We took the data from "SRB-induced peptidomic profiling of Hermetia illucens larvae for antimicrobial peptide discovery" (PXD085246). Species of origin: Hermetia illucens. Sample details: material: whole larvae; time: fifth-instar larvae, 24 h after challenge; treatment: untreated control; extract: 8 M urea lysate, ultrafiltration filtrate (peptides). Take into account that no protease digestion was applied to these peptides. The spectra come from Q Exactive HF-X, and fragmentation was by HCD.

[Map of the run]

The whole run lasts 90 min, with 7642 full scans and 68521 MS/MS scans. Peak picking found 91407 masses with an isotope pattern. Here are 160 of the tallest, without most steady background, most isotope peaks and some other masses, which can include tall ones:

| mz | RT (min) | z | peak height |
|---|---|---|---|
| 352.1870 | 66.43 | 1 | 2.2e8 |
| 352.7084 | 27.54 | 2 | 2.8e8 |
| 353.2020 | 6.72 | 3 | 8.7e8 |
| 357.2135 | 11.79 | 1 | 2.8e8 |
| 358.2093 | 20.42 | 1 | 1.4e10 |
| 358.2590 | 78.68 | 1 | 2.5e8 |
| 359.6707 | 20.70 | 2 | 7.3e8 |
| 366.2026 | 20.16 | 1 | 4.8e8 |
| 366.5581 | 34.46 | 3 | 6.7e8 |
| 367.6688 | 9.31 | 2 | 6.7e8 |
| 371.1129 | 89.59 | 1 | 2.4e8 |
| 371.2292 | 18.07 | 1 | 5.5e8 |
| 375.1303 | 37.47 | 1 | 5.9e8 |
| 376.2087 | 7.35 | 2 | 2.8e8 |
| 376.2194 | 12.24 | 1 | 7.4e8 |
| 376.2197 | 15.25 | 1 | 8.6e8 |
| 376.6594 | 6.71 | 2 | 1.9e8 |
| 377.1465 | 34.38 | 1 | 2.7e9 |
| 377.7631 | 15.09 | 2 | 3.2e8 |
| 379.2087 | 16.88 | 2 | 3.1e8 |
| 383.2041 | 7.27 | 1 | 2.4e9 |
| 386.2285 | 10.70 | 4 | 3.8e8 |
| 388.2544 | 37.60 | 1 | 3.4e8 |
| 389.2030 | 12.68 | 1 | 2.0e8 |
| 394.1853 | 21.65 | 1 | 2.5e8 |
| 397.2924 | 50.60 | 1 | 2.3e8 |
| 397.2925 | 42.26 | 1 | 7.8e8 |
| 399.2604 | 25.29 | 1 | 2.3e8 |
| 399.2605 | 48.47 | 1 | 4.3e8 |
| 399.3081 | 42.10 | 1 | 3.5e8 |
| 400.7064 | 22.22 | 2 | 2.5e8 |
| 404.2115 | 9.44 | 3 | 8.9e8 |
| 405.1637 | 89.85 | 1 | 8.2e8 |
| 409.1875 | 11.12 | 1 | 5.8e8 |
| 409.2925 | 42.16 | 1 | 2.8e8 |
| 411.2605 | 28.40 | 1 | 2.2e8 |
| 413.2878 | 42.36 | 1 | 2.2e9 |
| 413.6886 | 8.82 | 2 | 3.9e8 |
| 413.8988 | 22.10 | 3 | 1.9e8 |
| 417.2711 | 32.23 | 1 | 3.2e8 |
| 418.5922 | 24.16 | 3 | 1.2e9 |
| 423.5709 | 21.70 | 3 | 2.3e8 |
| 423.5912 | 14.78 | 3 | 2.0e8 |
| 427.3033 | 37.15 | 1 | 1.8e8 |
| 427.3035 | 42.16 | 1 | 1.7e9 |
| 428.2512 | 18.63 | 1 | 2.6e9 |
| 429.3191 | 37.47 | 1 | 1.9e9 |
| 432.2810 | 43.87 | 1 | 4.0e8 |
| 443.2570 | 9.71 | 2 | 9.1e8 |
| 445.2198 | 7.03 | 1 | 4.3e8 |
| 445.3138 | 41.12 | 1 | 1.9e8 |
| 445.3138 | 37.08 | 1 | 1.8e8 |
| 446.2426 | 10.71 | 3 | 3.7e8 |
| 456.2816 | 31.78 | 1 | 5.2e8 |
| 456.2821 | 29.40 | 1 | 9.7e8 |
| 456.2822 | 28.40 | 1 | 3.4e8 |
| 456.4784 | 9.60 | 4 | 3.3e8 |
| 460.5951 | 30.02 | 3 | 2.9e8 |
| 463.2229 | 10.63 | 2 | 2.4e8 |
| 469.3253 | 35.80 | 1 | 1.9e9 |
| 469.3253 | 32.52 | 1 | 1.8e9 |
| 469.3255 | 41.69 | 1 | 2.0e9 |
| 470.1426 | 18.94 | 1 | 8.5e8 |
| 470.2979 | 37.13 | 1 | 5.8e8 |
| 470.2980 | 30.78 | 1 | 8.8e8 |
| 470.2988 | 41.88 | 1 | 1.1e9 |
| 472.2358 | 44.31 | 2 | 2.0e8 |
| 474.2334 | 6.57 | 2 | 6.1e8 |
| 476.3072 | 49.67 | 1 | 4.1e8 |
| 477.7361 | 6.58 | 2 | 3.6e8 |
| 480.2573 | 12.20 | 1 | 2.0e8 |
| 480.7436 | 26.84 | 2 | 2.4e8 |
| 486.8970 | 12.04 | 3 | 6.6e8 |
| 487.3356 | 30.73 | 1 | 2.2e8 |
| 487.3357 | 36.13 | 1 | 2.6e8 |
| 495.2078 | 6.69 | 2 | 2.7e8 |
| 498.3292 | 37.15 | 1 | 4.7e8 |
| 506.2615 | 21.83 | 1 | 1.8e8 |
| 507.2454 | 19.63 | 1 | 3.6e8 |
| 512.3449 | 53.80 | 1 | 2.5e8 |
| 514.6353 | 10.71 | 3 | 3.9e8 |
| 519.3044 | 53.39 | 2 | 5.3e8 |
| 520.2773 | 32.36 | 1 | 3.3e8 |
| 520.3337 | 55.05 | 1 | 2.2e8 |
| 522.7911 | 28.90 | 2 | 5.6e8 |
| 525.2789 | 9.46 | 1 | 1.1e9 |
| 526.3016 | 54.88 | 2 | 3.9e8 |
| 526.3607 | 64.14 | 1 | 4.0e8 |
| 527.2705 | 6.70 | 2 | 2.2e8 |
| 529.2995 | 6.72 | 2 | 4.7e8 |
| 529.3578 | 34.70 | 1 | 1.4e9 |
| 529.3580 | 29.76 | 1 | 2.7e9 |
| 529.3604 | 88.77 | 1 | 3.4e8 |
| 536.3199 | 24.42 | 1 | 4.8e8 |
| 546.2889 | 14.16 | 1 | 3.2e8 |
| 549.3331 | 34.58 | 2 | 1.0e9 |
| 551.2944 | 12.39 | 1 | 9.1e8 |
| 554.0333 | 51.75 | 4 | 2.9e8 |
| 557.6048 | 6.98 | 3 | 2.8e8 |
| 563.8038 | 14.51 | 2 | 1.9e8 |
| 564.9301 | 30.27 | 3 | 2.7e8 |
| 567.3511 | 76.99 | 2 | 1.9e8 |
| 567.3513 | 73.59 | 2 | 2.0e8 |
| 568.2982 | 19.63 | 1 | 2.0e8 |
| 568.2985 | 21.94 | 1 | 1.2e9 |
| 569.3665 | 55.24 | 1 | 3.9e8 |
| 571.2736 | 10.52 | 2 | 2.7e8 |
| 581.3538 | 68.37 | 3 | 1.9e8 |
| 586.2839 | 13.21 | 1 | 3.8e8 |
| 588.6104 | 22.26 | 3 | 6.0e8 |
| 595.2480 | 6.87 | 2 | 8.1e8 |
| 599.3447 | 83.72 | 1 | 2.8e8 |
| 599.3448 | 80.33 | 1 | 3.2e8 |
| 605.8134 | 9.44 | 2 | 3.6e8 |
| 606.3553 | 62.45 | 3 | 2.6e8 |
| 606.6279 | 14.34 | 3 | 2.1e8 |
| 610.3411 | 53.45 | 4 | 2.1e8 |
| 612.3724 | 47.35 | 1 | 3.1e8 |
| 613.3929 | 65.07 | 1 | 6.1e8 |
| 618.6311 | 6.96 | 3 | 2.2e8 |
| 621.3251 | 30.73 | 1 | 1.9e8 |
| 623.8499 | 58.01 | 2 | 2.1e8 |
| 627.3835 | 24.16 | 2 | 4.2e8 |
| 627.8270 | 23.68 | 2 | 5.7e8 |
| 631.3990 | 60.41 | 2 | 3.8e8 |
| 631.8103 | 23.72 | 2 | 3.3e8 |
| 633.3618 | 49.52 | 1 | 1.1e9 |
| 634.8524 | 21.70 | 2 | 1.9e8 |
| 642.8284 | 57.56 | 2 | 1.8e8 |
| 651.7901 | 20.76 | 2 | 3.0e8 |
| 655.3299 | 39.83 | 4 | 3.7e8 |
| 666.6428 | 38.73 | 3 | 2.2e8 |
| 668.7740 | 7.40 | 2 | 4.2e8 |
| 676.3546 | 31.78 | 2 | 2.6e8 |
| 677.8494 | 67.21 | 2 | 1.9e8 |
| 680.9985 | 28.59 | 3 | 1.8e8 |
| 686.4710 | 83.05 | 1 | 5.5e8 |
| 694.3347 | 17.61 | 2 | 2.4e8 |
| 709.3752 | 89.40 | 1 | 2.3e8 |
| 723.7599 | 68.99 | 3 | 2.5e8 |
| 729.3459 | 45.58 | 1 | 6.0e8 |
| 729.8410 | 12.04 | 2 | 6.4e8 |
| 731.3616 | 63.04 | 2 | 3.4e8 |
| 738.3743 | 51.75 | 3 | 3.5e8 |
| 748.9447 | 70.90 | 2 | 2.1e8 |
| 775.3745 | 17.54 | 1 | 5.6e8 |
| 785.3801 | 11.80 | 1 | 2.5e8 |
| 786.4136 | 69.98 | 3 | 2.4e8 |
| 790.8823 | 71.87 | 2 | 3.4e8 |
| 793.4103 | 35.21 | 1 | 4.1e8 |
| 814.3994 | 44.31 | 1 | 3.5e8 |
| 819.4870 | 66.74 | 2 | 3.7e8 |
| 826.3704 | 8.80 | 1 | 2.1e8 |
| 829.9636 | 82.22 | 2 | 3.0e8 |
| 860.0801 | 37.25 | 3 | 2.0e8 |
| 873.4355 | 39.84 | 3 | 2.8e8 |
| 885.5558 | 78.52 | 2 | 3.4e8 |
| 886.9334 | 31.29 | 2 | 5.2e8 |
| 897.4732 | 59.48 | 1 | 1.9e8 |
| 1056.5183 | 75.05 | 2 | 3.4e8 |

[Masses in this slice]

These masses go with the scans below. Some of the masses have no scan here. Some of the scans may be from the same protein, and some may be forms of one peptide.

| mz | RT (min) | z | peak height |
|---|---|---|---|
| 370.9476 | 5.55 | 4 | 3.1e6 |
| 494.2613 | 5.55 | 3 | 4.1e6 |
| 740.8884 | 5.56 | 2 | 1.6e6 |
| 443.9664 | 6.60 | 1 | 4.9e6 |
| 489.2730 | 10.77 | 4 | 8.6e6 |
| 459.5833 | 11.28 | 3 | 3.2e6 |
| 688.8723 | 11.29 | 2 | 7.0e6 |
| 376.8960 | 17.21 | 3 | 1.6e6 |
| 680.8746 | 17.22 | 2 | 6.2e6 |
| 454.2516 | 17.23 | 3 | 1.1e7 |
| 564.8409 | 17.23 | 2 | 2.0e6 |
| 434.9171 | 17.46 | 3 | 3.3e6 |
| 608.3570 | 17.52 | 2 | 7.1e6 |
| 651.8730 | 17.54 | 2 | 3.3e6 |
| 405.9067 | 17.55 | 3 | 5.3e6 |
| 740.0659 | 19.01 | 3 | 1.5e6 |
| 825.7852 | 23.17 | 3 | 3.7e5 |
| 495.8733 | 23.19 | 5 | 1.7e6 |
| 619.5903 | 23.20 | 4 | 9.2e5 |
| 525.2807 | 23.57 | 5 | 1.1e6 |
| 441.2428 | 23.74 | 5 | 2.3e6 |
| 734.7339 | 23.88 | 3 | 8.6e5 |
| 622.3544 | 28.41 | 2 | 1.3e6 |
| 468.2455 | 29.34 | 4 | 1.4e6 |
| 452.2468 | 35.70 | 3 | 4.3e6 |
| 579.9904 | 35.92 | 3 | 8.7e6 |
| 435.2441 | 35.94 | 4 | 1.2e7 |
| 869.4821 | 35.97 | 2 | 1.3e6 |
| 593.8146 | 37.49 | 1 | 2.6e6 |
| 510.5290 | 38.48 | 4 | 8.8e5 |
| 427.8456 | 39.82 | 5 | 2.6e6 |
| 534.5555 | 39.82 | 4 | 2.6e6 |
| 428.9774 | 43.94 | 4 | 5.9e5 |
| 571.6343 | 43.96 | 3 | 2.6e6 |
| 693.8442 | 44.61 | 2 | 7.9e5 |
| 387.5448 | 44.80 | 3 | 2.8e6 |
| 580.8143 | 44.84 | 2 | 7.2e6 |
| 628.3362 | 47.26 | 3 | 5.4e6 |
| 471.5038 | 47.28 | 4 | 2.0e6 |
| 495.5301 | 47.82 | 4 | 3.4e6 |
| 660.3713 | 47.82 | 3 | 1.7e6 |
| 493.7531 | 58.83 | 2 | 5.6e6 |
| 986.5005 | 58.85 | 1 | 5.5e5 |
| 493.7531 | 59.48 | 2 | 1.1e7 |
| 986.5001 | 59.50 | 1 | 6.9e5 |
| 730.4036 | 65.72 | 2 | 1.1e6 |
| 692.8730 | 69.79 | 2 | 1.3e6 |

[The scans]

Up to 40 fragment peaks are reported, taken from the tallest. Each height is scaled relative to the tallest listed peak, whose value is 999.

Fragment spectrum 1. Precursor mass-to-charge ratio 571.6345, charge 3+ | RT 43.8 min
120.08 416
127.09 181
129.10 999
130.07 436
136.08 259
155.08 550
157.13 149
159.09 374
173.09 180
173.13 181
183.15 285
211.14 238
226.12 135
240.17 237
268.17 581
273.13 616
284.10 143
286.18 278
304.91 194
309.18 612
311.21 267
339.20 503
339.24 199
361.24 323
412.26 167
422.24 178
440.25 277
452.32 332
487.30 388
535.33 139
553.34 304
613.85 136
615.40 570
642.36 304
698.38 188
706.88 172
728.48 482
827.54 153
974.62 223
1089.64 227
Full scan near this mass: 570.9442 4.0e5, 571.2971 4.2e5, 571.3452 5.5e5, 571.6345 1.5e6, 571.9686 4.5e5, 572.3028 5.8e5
Likeliest peptide: NWEGHDFVIKARQL
Estimated confidence: 0.99
Matched peaks: {"imm F": 120.08, "imm W": 159.09, "a_2": 273.13, "b_2-NH3": 284.10, "y_4": 487.30, "y_10++": 613.85, "y_5": 615.40, "y_11++": 642.36, "y_12-NH3++": 698.38, "y_12++": 706.88, "y_6": 728.48, "y_7": 827.54, "y_8": 974.62, "y_9": 1089.64}

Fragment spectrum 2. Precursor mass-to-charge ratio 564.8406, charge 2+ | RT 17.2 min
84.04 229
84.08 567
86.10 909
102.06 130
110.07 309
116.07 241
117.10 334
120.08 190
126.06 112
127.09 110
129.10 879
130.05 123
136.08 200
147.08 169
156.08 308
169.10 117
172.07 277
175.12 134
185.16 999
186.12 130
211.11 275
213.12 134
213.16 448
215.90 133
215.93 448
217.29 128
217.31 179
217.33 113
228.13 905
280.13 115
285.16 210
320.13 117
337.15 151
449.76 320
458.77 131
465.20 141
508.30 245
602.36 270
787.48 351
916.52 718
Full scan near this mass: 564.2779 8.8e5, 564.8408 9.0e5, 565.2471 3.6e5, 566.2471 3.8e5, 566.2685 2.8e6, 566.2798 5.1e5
Likeliest peptide: LVEGKNVITR
Estimated confidence: 0.95
Matched peaks: {"imm E-H2O": 84.04, "imm K-NH3": 84.08, "imm L/I": 86.10, "imm E": 102.06, "y_1": 175.12, "a_2": 185.16, "b_2": 213.16, "y_8-H2O++": 449.76, "y_8++": 458.77, "y_9++": 508.30, "y_5": 602.36, "y_7": 787.48, "y_8": 916.52}

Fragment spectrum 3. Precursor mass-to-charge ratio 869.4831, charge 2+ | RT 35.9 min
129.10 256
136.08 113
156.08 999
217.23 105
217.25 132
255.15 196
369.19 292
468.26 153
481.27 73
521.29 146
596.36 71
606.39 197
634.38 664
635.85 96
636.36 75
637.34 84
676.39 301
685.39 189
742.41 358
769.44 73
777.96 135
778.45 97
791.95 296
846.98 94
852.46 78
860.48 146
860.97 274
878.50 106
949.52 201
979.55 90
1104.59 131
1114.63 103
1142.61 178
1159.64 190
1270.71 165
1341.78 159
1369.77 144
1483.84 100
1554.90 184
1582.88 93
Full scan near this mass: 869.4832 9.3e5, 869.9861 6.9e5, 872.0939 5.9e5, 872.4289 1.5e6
Likeliest peptide: RLNHLPFTYKVNVH
Estimated confidence: 0.99
Matched peaks: {"imm Y": 136.08, "y_1": 156.08, "y_2": 255.15, "y_3": 369.19, "y_4": 468.26, "b_8-H2O++": 481.27, "b_4": 521.29, "y_5": 596.36, "a_5": 606.39, "b_5": 634.38, "b_10++": 635.85, "internal-PFTYK": 637.34, "b_11-H2O++": 676.39, "b_11++": 685.39, "b_12++": 742.41, "b_13++": 791.95, "precursor-NH3++": 860.97, "b_7": 878.50, "b_8": 979.55, "y_9": 1104.59, "b_9": 1142.61, "b_10": 1270.71, "a_11": 1341.78, "b_11": 1369.77, "b_12": 1483.84, "a_13": 1554.90, "b_13": 1582.88}

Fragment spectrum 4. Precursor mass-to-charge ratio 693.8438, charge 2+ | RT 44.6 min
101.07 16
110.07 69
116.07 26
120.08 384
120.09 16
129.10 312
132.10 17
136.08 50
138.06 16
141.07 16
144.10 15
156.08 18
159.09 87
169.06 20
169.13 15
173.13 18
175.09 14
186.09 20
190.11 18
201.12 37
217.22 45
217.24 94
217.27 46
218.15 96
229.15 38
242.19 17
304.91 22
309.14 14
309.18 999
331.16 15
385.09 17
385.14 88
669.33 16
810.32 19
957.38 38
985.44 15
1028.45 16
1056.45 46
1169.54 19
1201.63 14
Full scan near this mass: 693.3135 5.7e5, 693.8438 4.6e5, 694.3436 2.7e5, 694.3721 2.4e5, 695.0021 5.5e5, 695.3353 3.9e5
Likeliest peptide: ANWEGHDFVIKA
Estimated confidence: 0.90
Matched peaks: {"imm H": 110.07, "imm F": 120.08, "imm W": 159.09, "b_2-NH3": 169.06, "b_2": 186.09, "y_2-NH3": 201.12, "y_2": 218.15, "b_7": 810.32, "b_8": 957.38, "b_9": 1056.45, "b_10": 1169.54}

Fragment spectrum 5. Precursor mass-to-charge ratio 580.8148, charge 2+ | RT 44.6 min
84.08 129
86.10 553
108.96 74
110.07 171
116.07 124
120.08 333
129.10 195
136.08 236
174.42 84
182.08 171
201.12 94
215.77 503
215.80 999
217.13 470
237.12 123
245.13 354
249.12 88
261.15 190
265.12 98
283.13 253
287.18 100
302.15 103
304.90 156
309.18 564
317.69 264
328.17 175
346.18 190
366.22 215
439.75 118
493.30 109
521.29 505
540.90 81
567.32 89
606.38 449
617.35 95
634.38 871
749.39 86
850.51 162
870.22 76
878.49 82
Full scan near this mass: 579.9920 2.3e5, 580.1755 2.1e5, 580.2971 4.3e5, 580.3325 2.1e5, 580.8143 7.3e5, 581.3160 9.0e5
Relative to scan 3, this peptide measures about 577.34 Da lighter. Shared peaks include that scan's b_4, b_5 and b_7.
Likeliest peptide: RLNHLPFTY
Estimated confidence: 0.85
Matched peaks: {"imm L/I": 86.10, "imm H": 110.07, "imm F": 120.08, "imm Y": 136.08, "y_1": 182.08, "internal-PF-CO": 217.13, "internal-PF": 245.13, "internal-FT": 249.12, "b_4++": 261.15, "y_2-H2O": 265.12, "y_2": 283.13, "b_5-NH3++": 309.18, "b_5++": 317.69, "internal-PFT-H2O": 328.17, "internal-PFT": 346.18, "b_6++": 366.22, "b_7++": 439.75, "a_4": 493.30, "b_4": 521.29, "a_5": 606.38, "b_5-NH3": 617.35, "b_5": 634.38, "a_7": 850.51, "b_7": 878.49}

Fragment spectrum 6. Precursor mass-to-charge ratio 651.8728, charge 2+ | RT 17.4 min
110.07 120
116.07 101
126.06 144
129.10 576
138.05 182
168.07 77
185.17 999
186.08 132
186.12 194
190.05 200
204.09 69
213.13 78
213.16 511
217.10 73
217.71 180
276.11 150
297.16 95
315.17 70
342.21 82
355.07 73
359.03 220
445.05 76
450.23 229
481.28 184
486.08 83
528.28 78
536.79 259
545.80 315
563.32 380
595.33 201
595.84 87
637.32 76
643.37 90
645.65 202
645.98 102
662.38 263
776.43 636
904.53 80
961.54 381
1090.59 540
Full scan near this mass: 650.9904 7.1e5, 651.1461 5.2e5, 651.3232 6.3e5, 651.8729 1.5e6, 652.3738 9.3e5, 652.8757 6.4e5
Against scan 2, the neutral mass is about 174.06 Da heavier. Shared peaks include scan 2's b_2. Moved by the same mass, divided by the ion's charge: scan 2's y_5 to 776.43 (y_7 here), y_7 to 961.54 (y_9 here), y_8 to 1090.59 (y_10 here), y_8++ to 545.80 (y_10++ here), y_9++ to 595.33 (y_11++ here).
Likeliest peptide: LVEGKNVITRSS
Estimated confidence: 0.99
Matched peaks: {"a_2": 185.17, "internal-GK": 186.12, "b_2": 213.16, "internal-EGK-H2O": 297.16, "internal-EGK": 315.17, "b_3": 342.21, "y_4": 450.23, "y_9++": 481.28, "y_10-H2O++": 536.79, "y_10++": 545.80, "y_5": 563.32, "y_11++": 595.33, "y_6": 662.38, "y_7": 776.43, "y_8": 904.53, "y_9": 961.54, "y_10": 1090.59}

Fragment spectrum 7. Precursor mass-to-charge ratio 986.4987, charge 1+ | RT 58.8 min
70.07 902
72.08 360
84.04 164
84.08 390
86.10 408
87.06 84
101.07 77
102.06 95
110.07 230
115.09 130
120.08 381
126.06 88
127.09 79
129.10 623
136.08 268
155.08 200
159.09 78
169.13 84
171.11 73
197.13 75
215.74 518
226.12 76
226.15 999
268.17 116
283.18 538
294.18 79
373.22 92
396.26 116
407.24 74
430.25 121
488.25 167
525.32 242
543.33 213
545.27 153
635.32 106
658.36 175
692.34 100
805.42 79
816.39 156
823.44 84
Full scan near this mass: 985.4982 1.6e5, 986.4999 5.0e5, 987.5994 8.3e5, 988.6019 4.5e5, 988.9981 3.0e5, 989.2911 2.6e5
Likeliest peptide: IGPKFDFY
Estimated confidence: 0.99
Matched peaks: {"imm P": 70.07, "imm K-NH3": 84.08, "imm L/I": 86.10, "imm F": 120.08, "imm Y": 136.08, "b_2": 171.11, "b_3": 268.17, "internal-GPK": 283.18, "internal-PKF": 373.22, "b_4": 396.26, "internal-GPKF": 430.25, "internal-PKFD": 488.25, "b_5-H2O": 525.32, "b_5": 543.33, "internal-PKFDF": 635.32, "b_6": 658.36, "b_7": 805.42, "y_6": 816.39}

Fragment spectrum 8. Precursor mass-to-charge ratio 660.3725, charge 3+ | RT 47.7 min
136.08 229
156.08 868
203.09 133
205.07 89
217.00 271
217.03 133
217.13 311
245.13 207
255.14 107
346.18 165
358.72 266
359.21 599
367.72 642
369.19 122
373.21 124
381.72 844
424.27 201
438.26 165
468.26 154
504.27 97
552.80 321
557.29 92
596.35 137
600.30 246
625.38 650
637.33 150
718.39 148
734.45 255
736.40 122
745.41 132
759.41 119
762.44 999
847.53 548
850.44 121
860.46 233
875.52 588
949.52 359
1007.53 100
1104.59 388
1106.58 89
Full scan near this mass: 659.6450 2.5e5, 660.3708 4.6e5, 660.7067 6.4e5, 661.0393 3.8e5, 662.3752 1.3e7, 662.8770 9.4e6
Compared with scan 3, the neutral mass is about 241.14 Da heavier. Shared peaks include scan 3's y_1, y_2, y_3, y_4, y_5 and y_9. Moved by the same mass: scan 3's b_4 to 762.44 (b_6 here), b_5 to 875.52 (b_7 here).
Likeliest peptide: QLRLNHLPFTYKVNVH
Estimated confidence: 0.99
Matched peaks: {"imm Y": 136.08, "y_1": 156.08, "internal-PF-CO": 217.13, "internal-PF": 245.13, "y_2": 255.14, "internal-PFT": 346.18, "y_3": 369.19, "b_6-NH3++": 373.21, "b_6++": 381.72, "b_7++": 438.26, "y_4": 468.26, "y_8++": 504.27, "y_9++": 552.80, "y_5": 596.35, "b_5": 625.38, "internal-PFTYK": 637.33, "a_6": 734.45, "internal-PFTYKV": 736.40, "b_6-NH3": 745.41, "y_6": 759.41, "b_6": 762.44, "a_7": 847.53, "y_7": 860.46, "b_7": 875.52, "y_8": 1007.53, "y_9": 1104.59}

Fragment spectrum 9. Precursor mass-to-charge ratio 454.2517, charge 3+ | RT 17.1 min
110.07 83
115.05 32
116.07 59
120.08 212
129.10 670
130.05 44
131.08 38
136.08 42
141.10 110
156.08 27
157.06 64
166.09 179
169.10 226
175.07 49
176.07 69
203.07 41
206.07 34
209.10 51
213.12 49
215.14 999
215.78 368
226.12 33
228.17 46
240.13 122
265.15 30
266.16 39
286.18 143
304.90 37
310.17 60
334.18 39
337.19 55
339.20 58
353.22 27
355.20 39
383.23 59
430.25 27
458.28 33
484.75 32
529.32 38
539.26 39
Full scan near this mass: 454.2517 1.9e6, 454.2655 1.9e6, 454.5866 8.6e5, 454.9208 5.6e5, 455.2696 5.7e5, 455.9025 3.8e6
Likeliest peptide: SDKAHKAMVKVF
Estimated confidence: 0.99
Matched peaks: {"imm H": 110.07, "imm F": 120.08, "y_1": 166.09, "a_2": 175.07, "b_2": 203.07, "y_2": 265.15, "b_6++": 334.18, "b_9++": 484.75, "b_5": 539.26}

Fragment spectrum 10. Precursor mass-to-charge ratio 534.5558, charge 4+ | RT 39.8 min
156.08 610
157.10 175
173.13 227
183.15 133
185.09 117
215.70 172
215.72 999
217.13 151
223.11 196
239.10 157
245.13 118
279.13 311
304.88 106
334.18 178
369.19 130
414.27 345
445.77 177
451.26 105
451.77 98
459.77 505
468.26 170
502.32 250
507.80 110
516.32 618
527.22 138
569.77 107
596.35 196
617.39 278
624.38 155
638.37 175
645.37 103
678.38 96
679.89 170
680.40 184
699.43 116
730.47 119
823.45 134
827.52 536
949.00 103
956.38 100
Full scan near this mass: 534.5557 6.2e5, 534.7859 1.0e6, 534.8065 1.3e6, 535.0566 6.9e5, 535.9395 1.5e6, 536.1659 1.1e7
Relative to scan 8, this peptide measures about 156.10 Da heavier. Recurring here: scan 8's y_1, y_3, y_4 and y_5. Moved by the same mass, divided by the ion's charge: scan 8's b_6++ to 459.77 (b_7++ here), b_7++ to 516.32 (b_8++ here).
Likeliest peptide: RQLRLNHLPFTYKVNVH
Estimated confidence: 0.90
Matched peaks: {"y_1": 156.08, "y_3": 369.19, "b_7-NH3++": 451.26, "b_7++": 459.77, "y_4": 468.26, "b_8-NH3++": 507.80, "b_8++": 516.32, "y_5": 596.35, "b_10++": 638.37, "b_11-H2O++": 679.89, "b_11-NH3++": 680.40}

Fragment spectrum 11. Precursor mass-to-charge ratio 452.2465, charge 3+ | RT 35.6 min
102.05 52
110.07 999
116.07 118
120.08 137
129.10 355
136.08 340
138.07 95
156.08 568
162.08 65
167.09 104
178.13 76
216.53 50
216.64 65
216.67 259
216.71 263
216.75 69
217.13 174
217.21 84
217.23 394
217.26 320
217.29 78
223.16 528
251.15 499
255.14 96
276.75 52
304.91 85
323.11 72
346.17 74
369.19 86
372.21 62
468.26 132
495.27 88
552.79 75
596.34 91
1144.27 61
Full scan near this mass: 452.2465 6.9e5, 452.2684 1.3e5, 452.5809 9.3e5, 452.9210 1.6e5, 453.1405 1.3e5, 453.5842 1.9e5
Compared with scan 3, this peptide measures about 383.23 Da lighter. Shared peaks include scan 3's y_1, y_2, y_3 and y_4. Shifted by that mass: that scan's b_5 to 251.15 (b_2 here), b_7 to 495.27 (b_4 here).
Likeliest peptide: HLPFTYKVNVH
Estimated confidence: 0.98
Matched peaks: {"imm H": 110.07, "imm F": 120.08, "imm Y": 136.08, "y_1-H2O": 138.07, "y_1": 156.08, "a_2": 223.16, "b_2": 251.15, "y_2": 255.14, "internal-PFT": 346.17, "y_3": 369.19, "y_4": 468.26, "b_4": 495.27, "y_9++": 552.79, "y_5": 596.34}

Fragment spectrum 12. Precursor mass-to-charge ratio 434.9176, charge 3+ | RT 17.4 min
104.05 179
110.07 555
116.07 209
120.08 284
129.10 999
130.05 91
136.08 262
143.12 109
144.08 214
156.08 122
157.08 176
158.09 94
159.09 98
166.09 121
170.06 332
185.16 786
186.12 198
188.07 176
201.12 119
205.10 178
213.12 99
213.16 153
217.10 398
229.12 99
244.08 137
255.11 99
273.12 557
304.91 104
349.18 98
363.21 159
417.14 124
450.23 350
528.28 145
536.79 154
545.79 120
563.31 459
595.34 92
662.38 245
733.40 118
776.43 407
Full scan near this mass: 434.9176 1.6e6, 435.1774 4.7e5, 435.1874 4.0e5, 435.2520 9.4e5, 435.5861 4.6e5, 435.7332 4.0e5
The same neutral mass as scan 6, at another charge and at about the same time. Recurring here: scan 6's b_2, y_4, y_5, y_6, y_7, y_10++ and y_11++.
Likeliest peptide: LVEGKNVITRSS
Estimated confidence: 0.99
Matched peaks: {"a_2": 185.16, "b_2": 213.16, "y_3": 349.18, "y_4": 450.23, "y_10-H2O++": 536.79, "y_10++": 545.79, "y_5": 563.31, "y_11++": 595.34, "y_6": 662.38, "y_7": 776.43}

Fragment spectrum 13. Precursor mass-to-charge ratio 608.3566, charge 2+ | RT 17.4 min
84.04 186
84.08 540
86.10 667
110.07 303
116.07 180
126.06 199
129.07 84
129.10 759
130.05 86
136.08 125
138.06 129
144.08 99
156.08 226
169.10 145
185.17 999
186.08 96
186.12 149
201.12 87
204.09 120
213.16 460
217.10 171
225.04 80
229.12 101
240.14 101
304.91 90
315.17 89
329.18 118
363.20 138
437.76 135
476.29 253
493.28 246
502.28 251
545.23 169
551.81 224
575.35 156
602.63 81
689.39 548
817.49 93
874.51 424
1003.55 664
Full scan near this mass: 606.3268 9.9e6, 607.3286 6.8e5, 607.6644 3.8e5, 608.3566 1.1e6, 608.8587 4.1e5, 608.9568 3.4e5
Against scan 2, this peptide measures about 87.03 Da heavier. Shared peaks include scan 2's b_2. Moved by the same mass, divided by the ion's charge: that scan's y_5 to 689.39 (y_6 here), y_7 to 874.51 (y_8 here), y_8 to 1003.55 (y_9 here), y_8++ to 502.28 (y_9++ here), y_9++ to 551.81 (y_10++ here).
Likeliest peptide: LVEGKNVITRS
Estimated confidence: 0.99
Matched peaks: {"imm E-H2O": 84.04, "imm K-NH3": 84.08, "imm L/I": 86.10, "a_2": 185.17, "internal-GK": 186.12, "internal-VE-CO": 201.12, "b_2": 213.16, "internal-VE": 229.12, "internal-EGK": 315.17, "y_3": 363.20, "y_8++": 437.76, "y_4": 476.29, "y_9-H2O++": 493.28, "y_9++": 502.28, "y_10++": 551.81, "y_5": 575.35, "y_6": 689.39, "y_7": 817.49, "y_8": 874.51, "y_9": 1003.55}

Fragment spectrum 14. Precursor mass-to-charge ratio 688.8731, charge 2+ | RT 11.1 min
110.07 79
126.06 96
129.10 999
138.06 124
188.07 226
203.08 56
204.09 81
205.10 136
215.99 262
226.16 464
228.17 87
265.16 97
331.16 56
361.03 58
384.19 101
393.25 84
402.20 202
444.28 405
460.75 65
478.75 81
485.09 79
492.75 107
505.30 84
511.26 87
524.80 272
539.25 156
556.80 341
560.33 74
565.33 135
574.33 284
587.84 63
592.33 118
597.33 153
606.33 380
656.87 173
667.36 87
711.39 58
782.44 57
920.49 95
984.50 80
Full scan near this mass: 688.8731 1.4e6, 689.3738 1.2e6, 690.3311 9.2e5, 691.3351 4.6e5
Against scan 9, this peptide measures about 16.00 Da heavier. The peaks in common include that scan's b_5 and y_2. Moved by the same mass, divided by the ion's charge: scan 9's b_9++ to 492.75.
Likeliest peptide: SDKAHKAM(ox)VKVF
Estimated confidence: 0.99
Matched peaks: {"imm H": 110.07, "y_2": 265.16, "b_3": 331.16, "b_4-H2O": 384.19, "y_3": 393.25, "b_4": 402.20, "b_9++": 492.75, "a_5": 511.26, "b_5": 539.25, "b_10++": 556.80, "y_10++": 587.84, "b_11-H2O++": 597.33, "b_11++": 606.33, "precursor-CH4SO++": 656.87, "b_6": 667.36, "b_9-CH4SO": 920.49, "b_9": 984.50}

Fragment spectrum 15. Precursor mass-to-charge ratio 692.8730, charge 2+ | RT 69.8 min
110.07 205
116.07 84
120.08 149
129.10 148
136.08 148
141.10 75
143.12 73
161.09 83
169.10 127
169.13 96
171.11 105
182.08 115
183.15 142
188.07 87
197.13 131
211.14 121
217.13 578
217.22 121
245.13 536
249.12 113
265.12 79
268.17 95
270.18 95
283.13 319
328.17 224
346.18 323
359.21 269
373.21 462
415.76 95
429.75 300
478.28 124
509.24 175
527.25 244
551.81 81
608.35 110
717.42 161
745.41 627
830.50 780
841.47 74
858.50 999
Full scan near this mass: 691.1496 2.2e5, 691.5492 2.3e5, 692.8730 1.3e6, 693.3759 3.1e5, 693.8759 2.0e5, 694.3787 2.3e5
Relative to scan 5, the neutral mass is about 224.12 Da heavier. Recurring here: scan 5's y_1 and y_2. Shifted by that mass, divided by the ion's charge: scan 5's b_4 to 745.41 (b_6 here), b_4++ to 373.21 (b_6++ here), b_5 to 858.50 (b_7 here), b_5++ to 429.75 (b_7++ here), b_6++ to 478.28 (b_8++ here).
Likeliest peptide: (pyro)-QLRLNHLPFTY
Estimated confidence: 0.98
Matched peaks: {"imm H": 110.07, "imm F": 120.08, "imm Y": 136.08, "y_1": 182.08, "internal-LP-CO": 183.15, "a_2": 197.13, "internal-LP": 211.14, "internal-PF-CO": 217.13, "internal-PF": 245.13, "internal-FT": 249.12, "y_2-H2O": 265.12, "y_2": 283.13, "internal-PFT-H2O": 328.17, "internal-PFT": 346.18, "b_6++": 373.21, "b_7++": 429.75, "b_8++": 478.28, "y_4-H2O": 509.24, "y_4": 527.25, "b_9++": 551.81, "b_5": 608.35, "a_6": 717.42, "b_6": 745.41, "a_7": 830.50, "b_7-NH3": 841.47, "b_7": 858.50}

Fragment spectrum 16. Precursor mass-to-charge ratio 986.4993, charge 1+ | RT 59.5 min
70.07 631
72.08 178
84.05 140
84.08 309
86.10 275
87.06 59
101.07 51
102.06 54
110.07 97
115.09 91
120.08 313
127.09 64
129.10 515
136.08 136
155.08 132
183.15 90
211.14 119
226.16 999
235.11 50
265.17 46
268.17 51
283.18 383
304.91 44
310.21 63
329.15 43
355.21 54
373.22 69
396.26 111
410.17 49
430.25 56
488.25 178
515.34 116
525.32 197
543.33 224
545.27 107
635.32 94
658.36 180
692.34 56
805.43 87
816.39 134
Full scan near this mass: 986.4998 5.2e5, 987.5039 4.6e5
Same precursor as scan 7. Recurring here: that scan's b_3, b_4, b_5, b_6, b_7 and y_6.
Likeliest peptide: IGPKFDFY
Estimated confidence: 0.99
Matched peaks: {"imm P": 70.07, "imm K-NH3": 84.08, "imm L/I": 86.10, "imm F": 120.08, "imm Y": 136.08, "b_3": 268.17, "internal-GPK": 283.18, "y_2": 329.15, "internal-PKF": 373.22, "b_4": 396.26, "internal-FDF": 410.17, "internal-GPKF": 430.25, "internal-PKFD": 488.25, "a_5": 515.34, "b_5-H2O": 525.32, "b_5": 543.33, "internal-PKFDF": 635.32, "b_6": 658.36, "b_7": 805.43, "y_6": 816.39}

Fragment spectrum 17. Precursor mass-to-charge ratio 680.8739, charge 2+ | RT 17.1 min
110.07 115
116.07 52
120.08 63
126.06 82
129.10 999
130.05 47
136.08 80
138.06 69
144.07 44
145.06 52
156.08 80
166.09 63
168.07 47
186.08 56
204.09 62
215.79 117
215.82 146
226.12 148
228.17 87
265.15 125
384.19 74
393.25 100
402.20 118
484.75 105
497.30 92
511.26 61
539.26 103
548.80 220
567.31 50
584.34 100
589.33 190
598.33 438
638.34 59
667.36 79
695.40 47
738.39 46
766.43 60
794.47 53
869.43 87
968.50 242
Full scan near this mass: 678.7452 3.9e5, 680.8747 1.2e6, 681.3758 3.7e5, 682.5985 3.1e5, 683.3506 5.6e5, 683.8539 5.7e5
The same neutral mass as scan 9, at another charge and at about the same time. The peaks in common include scan 9's b_5, b_9++, y_1 and y_2.
Likeliest peptide: SDKAHKAMVKVF
Estimated confidence: 0.99
Matched peaks: {"imm H": 110.07, "imm F": 120.08, "y_1": 166.09, "internal-VK": 228.17, "y_2": 265.15, "b_4-H2O": 384.19, "y_3": 393.25, "b_4": 402.20, "b_9++": 484.75, "a_5": 511.26, "b_5": 539.26, "b_10++": 548.80, "b_11-H2O++": 589.33, "b_11++": 598.33, "b_6": 667.36, "b_7": 738.39, "b_8": 869.43, "b_9": 968.50}

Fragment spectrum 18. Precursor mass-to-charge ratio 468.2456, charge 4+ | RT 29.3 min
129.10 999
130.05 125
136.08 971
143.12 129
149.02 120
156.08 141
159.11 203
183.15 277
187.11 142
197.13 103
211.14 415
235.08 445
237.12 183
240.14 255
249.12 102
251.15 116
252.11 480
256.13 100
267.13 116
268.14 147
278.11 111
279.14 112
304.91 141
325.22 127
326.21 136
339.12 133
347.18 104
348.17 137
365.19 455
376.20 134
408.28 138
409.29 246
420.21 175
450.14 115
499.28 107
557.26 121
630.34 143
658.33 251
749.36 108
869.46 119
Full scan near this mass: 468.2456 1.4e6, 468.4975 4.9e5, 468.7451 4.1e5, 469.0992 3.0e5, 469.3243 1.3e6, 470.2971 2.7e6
Likeliest peptide: NHLPFTYKVNVHSDKA
Estimated confidence: 0.90
Matched peaks: {"imm Y": 136.08, "b_2-NH3": 235.08, "b_2": 252.11, "y_5++": 279.14, "b_3-H2O": 347.18, "b_3-NH3": 348.17, "b_3": 365.19, "y_4": 420.21, "y_9++": 499.28, "y_5": 557.26, "y_8": 869.46}

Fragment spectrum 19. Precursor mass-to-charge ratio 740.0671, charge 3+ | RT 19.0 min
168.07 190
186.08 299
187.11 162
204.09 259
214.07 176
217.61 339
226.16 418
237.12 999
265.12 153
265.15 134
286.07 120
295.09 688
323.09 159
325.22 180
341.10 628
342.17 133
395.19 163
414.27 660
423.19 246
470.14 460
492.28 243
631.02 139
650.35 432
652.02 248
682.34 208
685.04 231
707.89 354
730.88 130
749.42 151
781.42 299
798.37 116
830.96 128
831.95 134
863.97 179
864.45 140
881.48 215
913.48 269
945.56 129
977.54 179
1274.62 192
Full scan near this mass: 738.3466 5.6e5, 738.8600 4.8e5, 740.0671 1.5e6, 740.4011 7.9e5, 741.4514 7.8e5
Likeliest peptide: TYKVNVHSDKAHKAM(ox)VKVF
Estimated confidence: 0.60
Matched peaks: {"a_2": 237.12, "b_2": 265.12, "y_2": 265.15, "b_4": 492.28, "b_12-NH3++": 682.34, "b_14-H2O++": 781.42, "y_15++": 863.97, "b_16++": 913.48, "y_17++": 977.54}

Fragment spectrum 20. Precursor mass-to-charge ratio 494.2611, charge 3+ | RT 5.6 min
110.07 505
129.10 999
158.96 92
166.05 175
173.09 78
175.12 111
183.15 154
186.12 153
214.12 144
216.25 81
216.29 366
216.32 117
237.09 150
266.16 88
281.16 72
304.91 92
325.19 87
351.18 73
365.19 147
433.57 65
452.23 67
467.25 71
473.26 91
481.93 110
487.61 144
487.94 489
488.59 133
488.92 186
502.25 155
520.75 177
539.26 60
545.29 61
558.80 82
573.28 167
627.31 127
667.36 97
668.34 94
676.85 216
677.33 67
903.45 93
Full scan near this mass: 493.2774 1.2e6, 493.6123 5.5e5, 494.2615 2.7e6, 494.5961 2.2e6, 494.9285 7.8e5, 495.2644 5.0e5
Likeliest peptide: KVNVHSDKAHKAM(ox)
Estimated confidence: 0.99
Matched peaks: {"imm H": 110.07, "y_1": 166.05, "y_2-CH4SO": 173.09, "y_2": 237.09, "b_5-NH3++": 281.16, "b_3-NH3": 325.19, "internal-NVH": 351.18, "y_3": 365.19, "y_8++": 452.23, "precursor-NH3+++": 488.59, "y_4": 502.25, "y_9++": 520.75, "b_10++": 558.80, "y_5": 573.28, "y_11++": 627.31, "y_12++": 676.85, "y_8": 903.45}

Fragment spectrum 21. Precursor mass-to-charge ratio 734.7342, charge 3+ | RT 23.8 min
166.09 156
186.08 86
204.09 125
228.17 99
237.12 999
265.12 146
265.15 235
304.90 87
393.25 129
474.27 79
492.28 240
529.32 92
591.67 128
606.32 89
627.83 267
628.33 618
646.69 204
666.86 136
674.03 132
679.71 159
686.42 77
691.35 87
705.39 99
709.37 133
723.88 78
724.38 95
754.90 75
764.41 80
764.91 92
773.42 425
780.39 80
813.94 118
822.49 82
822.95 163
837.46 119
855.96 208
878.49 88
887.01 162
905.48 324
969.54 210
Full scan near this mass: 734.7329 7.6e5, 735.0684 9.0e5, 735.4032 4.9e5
Against scan 9, the neutral mass is about 841.45 Da heavier. Shared peaks include that scan's y_1 and y_2. Moved by the same mass, divided by the ion's charge: that scan's b_6++ to 754.90 (b_13++ here), b_9++ to 905.48 (b_16++ here).
Likeliest peptide: TYKVNVHSDKAHKAMVKVF
Estimated confidence: 0.99
Matched peaks: {"y_1": 166.09, "internal-KV": 228.17, "a_2": 237.12, "b_2": 265.12, "y_2": 265.15, "y_3": 393.25, "b_4-H2O": 474.27, "b_4": 492.28, "b_5": 606.32, "b_6": 705.39, "b_13++": 754.90, "y_7": 822.49, "b_15++": 855.96, "b_16++": 905.48, "b_17++": 969.54}

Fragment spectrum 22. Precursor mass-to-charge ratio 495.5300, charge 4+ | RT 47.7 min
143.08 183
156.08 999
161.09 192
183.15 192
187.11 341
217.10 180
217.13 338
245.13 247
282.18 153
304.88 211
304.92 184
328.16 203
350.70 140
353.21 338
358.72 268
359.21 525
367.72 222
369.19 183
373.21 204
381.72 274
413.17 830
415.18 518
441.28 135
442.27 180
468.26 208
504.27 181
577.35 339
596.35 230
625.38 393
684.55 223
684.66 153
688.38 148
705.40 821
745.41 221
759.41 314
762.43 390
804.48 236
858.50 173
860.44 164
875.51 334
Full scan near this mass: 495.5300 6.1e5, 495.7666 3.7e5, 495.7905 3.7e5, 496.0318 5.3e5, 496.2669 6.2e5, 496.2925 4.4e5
Same neutral mass as scan 8, in a different charge state and at about the same time. Recurring here: scan 8's b_6++, b_7, y_1, y_3, y_4, y_5, y_6 and y_8++.
Likeliest peptide: QLRLNHLPFTYKVNVH
Estimated confidence: 0.99
Matched peaks: {"y_1": 156.08, "y_3": 369.19, "b_6-NH3++": 373.21, "b_6++": 381.72, "y_4": 468.26, "y_8++": 504.27, "y_5": 596.35, "b_5": 625.38, "b_6-NH3": 745.41, "y_6": 759.41, "b_6": 762.43, "b_7-NH3": 858.50, "b_7": 875.51}

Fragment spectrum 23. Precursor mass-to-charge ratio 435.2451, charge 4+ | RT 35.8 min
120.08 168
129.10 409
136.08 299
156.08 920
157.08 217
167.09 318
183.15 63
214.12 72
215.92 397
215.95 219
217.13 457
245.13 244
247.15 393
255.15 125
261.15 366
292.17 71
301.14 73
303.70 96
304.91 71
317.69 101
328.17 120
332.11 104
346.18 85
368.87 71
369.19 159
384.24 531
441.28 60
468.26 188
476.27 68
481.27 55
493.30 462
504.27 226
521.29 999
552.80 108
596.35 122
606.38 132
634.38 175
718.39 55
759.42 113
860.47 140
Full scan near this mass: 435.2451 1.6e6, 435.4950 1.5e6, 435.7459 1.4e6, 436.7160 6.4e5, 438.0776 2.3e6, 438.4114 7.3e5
The same neutral mass as scan 3, at another charge and at about the same time. Shared peaks include that scan's b_4, b_5, y_1, y_2, y_3, y_4 and y_5.
Likeliest peptide: RLNHLPFTYKVNVH
Estimated confidence: 0.99
Matched peaks: {"imm F": 120.08, "imm Y": 136.08, "y_1": 156.08, "internal-VN": 214.12, "internal-PF-CO": 217.13, "internal-PF": 245.13, "y_2": 255.15, "b_4++": 261.15, "internal-YK": 292.17, "b_5++": 317.69, "internal-PFT-H2O": 328.17, "internal-PFT": 346.18, "y_9+++": 368.87, "y_3": 369.19, "b_3": 384.24, "internal-KVNV": 441.28, "y_4": 468.26, "b_8-H2O++": 481.27, "a_4": 493.30, "y_8++": 504.27, "b_4": 521.29, "y_9++": 552.80, "y_5": 596.35, "b_5": 634.38, "y_6": 759.42, "y_7": 860.47}

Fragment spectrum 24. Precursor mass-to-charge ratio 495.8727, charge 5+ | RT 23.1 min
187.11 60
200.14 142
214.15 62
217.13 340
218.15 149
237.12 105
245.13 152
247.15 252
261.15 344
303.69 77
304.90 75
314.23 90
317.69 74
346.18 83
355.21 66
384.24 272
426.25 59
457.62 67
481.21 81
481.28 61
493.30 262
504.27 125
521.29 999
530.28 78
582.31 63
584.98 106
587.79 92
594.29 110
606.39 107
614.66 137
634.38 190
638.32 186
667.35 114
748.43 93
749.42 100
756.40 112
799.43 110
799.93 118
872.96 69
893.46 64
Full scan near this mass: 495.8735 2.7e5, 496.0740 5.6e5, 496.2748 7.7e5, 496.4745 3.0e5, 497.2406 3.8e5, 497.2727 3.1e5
Against scan 3, this peptide measures about 737.38 Da heavier. Shared peaks include scan 3's b_4 and b_5. Moved by the same mass: that scan's y_1 to 893.46 (y_8 here).
Likeliest peptide: RLNHLPFTYKVNVHSDKAHKA
Estimated confidence: 0.99
Matched peaks: {"y_2-H2O": 200.14, "internal-PF-CO": 217.13, "y_2": 218.15, "internal-PF": 245.13, "b_4++": 261.15, "b_5++": 317.69, "internal-PFT": 346.18, "y_3": 355.21, "b_3": 384.24, "y_4": 426.25, "b_8-H2O++": 481.28, "a_4": 493.30, "b_4-NH3": 504.27, "b_4": 521.29, "y_15+++": 582.31, "y_16+++": 614.66, "b_5": 634.38, "y_7": 756.40, "y_14++": 799.43, "y_14++ M+1": 799.93, "y_15++": 872.96, "y_8": 893.46}

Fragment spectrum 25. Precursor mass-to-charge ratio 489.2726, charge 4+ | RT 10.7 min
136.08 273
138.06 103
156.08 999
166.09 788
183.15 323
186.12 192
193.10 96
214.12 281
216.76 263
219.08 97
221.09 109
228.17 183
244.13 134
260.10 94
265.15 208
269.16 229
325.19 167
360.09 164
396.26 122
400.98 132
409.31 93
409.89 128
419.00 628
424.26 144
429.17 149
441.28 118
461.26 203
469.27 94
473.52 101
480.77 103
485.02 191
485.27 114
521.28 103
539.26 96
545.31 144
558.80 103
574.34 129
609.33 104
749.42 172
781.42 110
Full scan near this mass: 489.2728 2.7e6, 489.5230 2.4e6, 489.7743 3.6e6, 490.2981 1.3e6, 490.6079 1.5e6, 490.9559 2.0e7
Compared with scan 21, this peptide measures about 248.12 Da lighter. Recurring here: scan 21's y_1 and y_2. Moved by the same mass, divided by the ion's charge: that scan's b_16++ to 781.42 (b_14++ here).
Likeliest peptide: KVNVHSDKAHKAM(ox)VKVF
Estimated confidence: 0.90
Matched peaks: {"y_1": 166.09, "b_2": 228.17, "y_2": 265.15, "b_3-NH3": 325.19, "b_4-NH3": 424.26, "b_4": 441.28, "b_14+++": 521.28, "b_10++": 558.80, "y_16+++": 609.33, "b_14++": 781.42}

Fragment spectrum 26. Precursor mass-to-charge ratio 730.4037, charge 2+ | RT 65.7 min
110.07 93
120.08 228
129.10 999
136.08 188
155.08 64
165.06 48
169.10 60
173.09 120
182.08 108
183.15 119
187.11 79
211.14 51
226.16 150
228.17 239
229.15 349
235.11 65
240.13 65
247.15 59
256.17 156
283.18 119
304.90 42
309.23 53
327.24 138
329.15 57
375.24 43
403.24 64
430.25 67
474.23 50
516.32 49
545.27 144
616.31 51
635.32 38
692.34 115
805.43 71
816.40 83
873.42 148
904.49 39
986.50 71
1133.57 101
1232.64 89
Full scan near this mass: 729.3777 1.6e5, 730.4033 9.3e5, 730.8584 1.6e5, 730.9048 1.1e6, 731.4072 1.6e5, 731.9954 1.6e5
Likeliest peptide: VKVFIGPKFDFY
Estimated confidence: 0.99
Matched peaks: {"imm F": 120.08, "imm Y": 136.08, "y_1": 182.08, "b_2-NH3": 211.14, "b_2": 228.17, "internal-GPK": 283.18, "b_3-H2O": 309.23, "b_3": 327.24, "y_2": 329.15, "internal-KVF": 375.24, "internal-GPKF": 430.25, "internal-PKFDF": 635.32, "y_6": 816.40, "y_7": 873.42, "y_8": 986.50, "y_9": 1133.57, "y_10": 1232.64}

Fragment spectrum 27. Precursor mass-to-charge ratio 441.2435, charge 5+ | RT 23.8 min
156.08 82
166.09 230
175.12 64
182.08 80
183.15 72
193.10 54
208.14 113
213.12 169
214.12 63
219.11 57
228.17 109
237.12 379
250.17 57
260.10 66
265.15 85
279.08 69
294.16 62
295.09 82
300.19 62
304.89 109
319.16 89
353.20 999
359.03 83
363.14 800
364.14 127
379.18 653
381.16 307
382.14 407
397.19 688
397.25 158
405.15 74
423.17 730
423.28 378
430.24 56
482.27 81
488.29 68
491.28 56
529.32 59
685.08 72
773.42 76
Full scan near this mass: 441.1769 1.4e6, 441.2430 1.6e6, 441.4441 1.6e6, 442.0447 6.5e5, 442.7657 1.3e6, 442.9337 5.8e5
Likeliest peptide: TYKVNVHSDKAHKAMVKVF
Estimated confidence: 0.60
Matched peaks: {"y_1": 166.09, "a_2": 237.12, "y_2": 265.15, "b_6++": 353.20}

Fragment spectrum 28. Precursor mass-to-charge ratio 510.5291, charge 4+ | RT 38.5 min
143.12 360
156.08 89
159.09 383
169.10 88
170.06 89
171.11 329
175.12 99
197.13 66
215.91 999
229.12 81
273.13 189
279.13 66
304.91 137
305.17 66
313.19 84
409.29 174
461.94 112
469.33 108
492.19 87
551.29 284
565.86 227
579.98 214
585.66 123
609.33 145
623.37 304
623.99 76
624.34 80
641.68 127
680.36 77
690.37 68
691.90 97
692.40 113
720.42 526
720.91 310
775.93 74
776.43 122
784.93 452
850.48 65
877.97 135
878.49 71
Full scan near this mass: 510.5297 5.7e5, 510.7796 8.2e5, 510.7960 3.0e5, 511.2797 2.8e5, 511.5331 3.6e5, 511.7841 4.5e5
Likeliest peptide: VANWEGHDFVIKARQLR
Estimated confidence: 0.99
Matched peaks: {"a_2": 143.12, "imm W": 159.09, "b_2": 171.11, "y_1": 175.12, "internal-IKAR": 469.33, "y_9++": 565.86, "y_14+++": 585.66, "y_10++": 623.37, "precursor+++": 680.36, "y_11++": 691.90, "y_11++ M+1": 692.40, "y_12++": 720.42, "y_13-H2O++": 775.93, "y_13-NH3++": 776.43, "y_13++": 784.93, "y_14++": 877.97}

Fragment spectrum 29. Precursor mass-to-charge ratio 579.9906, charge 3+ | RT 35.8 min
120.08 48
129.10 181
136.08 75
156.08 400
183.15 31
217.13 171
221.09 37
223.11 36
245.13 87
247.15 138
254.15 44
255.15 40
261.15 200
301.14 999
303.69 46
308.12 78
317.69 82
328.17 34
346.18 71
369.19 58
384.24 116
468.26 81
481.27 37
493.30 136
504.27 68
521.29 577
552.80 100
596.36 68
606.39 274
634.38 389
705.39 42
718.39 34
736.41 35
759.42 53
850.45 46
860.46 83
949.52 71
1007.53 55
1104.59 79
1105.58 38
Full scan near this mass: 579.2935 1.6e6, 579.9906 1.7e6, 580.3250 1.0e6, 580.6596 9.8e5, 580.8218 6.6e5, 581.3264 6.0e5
Same neutral mass as scan 23, in a different charge state and at about the same time. Shared peaks include scan 23's y_2, y_3, y_4, y_5, y_6, y_7, y_8++ and y_9++.
Likeliest peptide: RLNHLPFTYKVNVH
Estimated confidence: 0.99
Matched peaks: {"imm F": 120.08, "imm Y": 136.08, "y_1": 156.08, "internal-PF-CO": 217.13, "internal-PF": 245.13, "y_2": 255.15, "b_4++": 261.15, "b_5++": 317.69, "internal-PFT-H2O": 328.17, "internal-PFT": 346.18, "y_3": 369.19, "b_3": 384.24, "y_4": 468.26, "b_8-H2O++": 481.27, "a_4": 493.30, "y_8++": 504.27, "b_4": 521.29, "y_9++": 552.80, "y_5": 596.36, "a_5": 606.39, "b_5": 634.38, "internal-PFTYKV": 736.41, "y_6": 759.42, "y_7": 860.46, "y_8": 1007.53, "y_9": 1104.59}

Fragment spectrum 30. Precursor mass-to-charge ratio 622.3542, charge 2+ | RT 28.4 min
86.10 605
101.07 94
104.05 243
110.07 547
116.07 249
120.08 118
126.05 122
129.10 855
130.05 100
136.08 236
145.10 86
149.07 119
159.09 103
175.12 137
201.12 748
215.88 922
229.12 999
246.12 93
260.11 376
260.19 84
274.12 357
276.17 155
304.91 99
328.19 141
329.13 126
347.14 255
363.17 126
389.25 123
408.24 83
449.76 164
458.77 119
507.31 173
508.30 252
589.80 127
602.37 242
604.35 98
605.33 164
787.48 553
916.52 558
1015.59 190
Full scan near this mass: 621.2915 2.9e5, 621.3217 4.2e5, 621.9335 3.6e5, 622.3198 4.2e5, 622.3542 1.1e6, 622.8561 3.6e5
Against scan 2, the neutral mass is about 115.03 Da heavier. The peaks in common include scan 2's y_1, y_5, y_7, y_8, y_8++ and y_9++. Shifted by that mass: scan 2's b_2 to 328.19 (b_3 here).
Likeliest peptide: DLVEGKNVITR
Estimated confidence: 0.99
Matched peaks: {"imm L/I": 86.10, "y_1": 175.12, "a_2": 201.12, "b_2": 229.12, "y_2": 276.17, "b_3": 328.19, "y_3": 389.25, "y_8-H2O++": 449.76, "y_8++": 458.77, "y_9++": 508.30, "y_5": 602.37, "y_7": 787.48, "y_8": 916.52, "y_9": 1015.59}

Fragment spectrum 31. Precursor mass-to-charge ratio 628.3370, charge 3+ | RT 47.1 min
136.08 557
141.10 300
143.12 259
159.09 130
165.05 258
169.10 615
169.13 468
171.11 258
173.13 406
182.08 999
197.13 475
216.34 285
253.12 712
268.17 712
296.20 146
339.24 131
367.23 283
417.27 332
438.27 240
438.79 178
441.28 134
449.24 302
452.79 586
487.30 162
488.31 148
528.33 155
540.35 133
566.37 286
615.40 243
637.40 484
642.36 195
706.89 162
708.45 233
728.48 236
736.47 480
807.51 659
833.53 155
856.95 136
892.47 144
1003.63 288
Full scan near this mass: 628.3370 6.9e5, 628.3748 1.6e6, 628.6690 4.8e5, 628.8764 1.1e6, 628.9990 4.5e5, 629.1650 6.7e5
Against scan 28, this peptide measures about 156.10 Da lighter. Shared peaks include scan 28's b_2. Moved by the same mass, divided by the ion's charge: scan 28's y_12++ to 642.36 (y_11++ here), y_13++ to 706.89 (y_12++ here).
Likeliest peptide: VANWEGHDFVIKARQL
Estimated confidence: 0.90
Matched peaks: {"a_2": 143.12, "imm W": 159.09, "b_2": 171.11, "y_4": 487.30, "y_5": 615.40, "y_11++": 642.36, "y_12++": 706.89, "y_6": 728.48, "y_14++": 856.95, "y_15++": 892.47}

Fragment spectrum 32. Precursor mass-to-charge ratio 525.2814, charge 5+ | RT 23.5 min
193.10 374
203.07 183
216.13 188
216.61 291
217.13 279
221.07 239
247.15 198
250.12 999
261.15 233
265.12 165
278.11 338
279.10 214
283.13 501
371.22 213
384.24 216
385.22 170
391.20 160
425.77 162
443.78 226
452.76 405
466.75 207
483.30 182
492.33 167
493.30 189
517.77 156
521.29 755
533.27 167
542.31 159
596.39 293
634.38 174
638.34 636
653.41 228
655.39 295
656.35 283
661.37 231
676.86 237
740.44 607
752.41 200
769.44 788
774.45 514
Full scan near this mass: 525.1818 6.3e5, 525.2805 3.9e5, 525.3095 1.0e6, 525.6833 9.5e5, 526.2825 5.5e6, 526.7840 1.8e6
Relative to scan 24, this peptide measures about 147.04 Da heavier. The peaks in common include that scan's b_3, b_4, b_4++ and b_5.
Likeliest peptide: RLNHLPFTYKVNVHSDKAHKAM(ox)
Estimated confidence: 0.55
Matched peaks: {"b_4++": 261.15, "b_3": 384.24, "a_4": 493.30, "b_4": 521.29, "b_5": 634.38}

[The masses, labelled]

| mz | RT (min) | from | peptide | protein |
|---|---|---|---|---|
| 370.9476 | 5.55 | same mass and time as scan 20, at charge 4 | KVNVHSDKAHKAM(ox) | Uncharacterized protein (A0A7R8UQI8) |
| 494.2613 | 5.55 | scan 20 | KVNVHSDKAHKAM(ox) | Uncharacterized protein (A0A7R8UQI8) |
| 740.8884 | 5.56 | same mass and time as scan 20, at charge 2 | KVNVHSDKAHKAM(ox) | Uncharacterized protein (A0A7R8UQI8) |
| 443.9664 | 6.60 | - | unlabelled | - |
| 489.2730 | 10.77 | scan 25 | KVNVHSDKAHKAM(ox)VKVF | Uncharacterized protein (A0A7R8UQI8) |
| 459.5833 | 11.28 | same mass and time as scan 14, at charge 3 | SDKAHKAM(ox)VKVF | Uncharacterized protein (A0A7R8UQI8) |
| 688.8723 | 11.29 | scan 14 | SDKAHKAM(ox)VKVF | Uncharacterized protein (A0A7R8UQI8) |
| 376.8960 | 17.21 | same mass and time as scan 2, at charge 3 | LVEGKNVITR | Uncharacterized protein (A0A7R8UQI8) |
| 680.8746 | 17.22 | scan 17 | SDKAHKAMVKVF | Uncharacterized protein (A0A7R8UQI8) |
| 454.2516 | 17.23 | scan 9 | SDKAHKAMVKVF | Uncharacterized protein (A0A7R8UQI8) |
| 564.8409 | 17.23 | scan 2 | LVEGKNVITR | Uncharacterized protein (A0A7R8UQI8) |
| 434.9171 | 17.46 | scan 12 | LVEGKNVITRSS | Uncharacterized protein (A0A7R8UQI8) |
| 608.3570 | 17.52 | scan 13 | LVEGKNVITRS | Uncharacterized protein (A0A7R8UQI8) |
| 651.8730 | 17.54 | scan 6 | LVEGKNVITRSS | Uncharacterized protein (A0A7R8UQI8) |
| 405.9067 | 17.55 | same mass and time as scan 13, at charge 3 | LVEGKNVITRS | Uncharacterized protein (A0A7R8UQI8) |
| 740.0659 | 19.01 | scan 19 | TYKVNVHSDKAHKAM(ox)VKVF (uncertain) | Uncharacterized protein (A0A7R8UQI8), if the peptide is right |
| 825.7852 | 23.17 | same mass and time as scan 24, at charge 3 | RLNHLPFTYKVNVHSDKAHKA | Uncharacterized protein (A0A7R8UQI8) |
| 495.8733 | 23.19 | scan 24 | RLNHLPFTYKVNVHSDKAHKA | Uncharacterized protein (A0A7R8UQI8) |
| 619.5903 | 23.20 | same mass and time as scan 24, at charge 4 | RLNHLPFTYKVNVHSDKAHKA | Uncharacterized protein (A0A7R8UQI8) |
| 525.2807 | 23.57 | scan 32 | RLNHLPFTYKVNVHSDKAHKAM(ox) (uncertain) | Uncharacterized protein (A0A7R8UQI8), if the peptide is right |
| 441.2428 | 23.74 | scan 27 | TYKVNVHSDKAHKAMVKVF (uncertain) | Uncharacterized protein (A0A7R8UQI8), if the peptide is right |
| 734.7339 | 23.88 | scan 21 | TYKVNVHSDKAHKAMVKVF | Uncharacterized protein (A0A7R8UQI8) |
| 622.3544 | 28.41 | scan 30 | DLVEGKNVITR | Uncharacterized protein (A0A7R8UQI8) |
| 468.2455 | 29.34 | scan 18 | NHLPFTYKVNVHSDKA | Uncharacterized protein (A0A7R8UQI8) |
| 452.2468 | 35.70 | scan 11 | HLPFTYKVNVH | Uncharacterized protein (A0A7R8UQI8) |
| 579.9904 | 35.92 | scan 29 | RLNHLPFTYKVNVH | Uncharacterized protein (A0A7R8UQI8) |
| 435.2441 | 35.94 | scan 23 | RLNHLPFTYKVNVH | Uncharacterized protein (A0A7R8UQI8) |
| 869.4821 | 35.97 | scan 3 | RLNHLPFTYKVNVH | Uncharacterized protein (A0A7R8UQI8) |
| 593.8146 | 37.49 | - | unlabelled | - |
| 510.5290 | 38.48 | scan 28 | VANWEGHDFVIKARQLR | Uncharacterized protein (A0A7R8UQI8) |
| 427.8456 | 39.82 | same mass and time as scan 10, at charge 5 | RQLRLNHLPFTYKVNVH | Uncharacterized protein (A0A7R8UQI8) |
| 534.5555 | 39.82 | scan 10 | RQLRLNHLPFTYKVNVH | Uncharacterized protein (A0A7R8UQI8) |
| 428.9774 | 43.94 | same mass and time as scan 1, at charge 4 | NWEGHDFVIKARQL | Uncharacterized protein (A0A7R8UQI8) |
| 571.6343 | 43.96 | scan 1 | NWEGHDFVIKARQL | Uncharacterized protein (A0A7R8UQI8) |
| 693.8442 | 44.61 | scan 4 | ANWEGHDFVIKA | Uncharacterized protein (A0A7R8UQI8) |
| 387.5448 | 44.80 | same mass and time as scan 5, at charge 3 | RLNHLPFTY | Uncharacterized protein (A0A7R8UQI8) |
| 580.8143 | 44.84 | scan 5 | RLNHLPFTY | Uncharacterized protein (A0A7R8UQI8) |
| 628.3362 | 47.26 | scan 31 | VANWEGHDFVIKARQL | Uncharacterized protein (A0A7R8UQI8) |
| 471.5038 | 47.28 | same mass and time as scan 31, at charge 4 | VANWEGHDFVIKARQL | Uncharacterized protein (A0A7R8UQI8) |
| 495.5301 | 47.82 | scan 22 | QLRLNHLPFTYKVNVH | Uncharacterized protein (A0A7R8UQI8) |
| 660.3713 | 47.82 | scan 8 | QLRLNHLPFTYKVNVH | Uncharacterized protein (A0A7R8UQI8) |
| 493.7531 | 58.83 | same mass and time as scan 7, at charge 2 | IGPKFDFY | Uncharacterized protein (A0A7R8UQI8) |
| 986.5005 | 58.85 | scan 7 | IGPKFDFY | Uncharacterized protein (A0A7R8UQI8) |
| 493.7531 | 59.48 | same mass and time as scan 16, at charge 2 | IGPKFDFY | Uncharacterized protein (A0A7R8UQI8) |
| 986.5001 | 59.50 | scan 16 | IGPKFDFY | Uncharacterized protein (A0A7R8UQI8) |
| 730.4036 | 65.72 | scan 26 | VKVFIGPKFDFY | Uncharacterized protein (A0A7R8UQI8) |
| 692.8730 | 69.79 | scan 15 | (pyro)-QLRLNHLPFTY | Uncharacterized protein (A0A7R8UQI8) |

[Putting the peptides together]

- Scans 1, 2, 3, 4, 5, 6, 7, 8, 9, 10, 11, 12, 13, 14, 15, 16, 17, 18, 20, 21, 22, 23, 24, 25, 26, 28, 29, 30 and 31: 22 peptides of Uncharacterized protein (HERILL_LOCUS7955, A0A7R8UQI8). These scans cover residues 493-542 and 564-576 of its 711 residues. Scans 19, 27 and 32 may belong here too.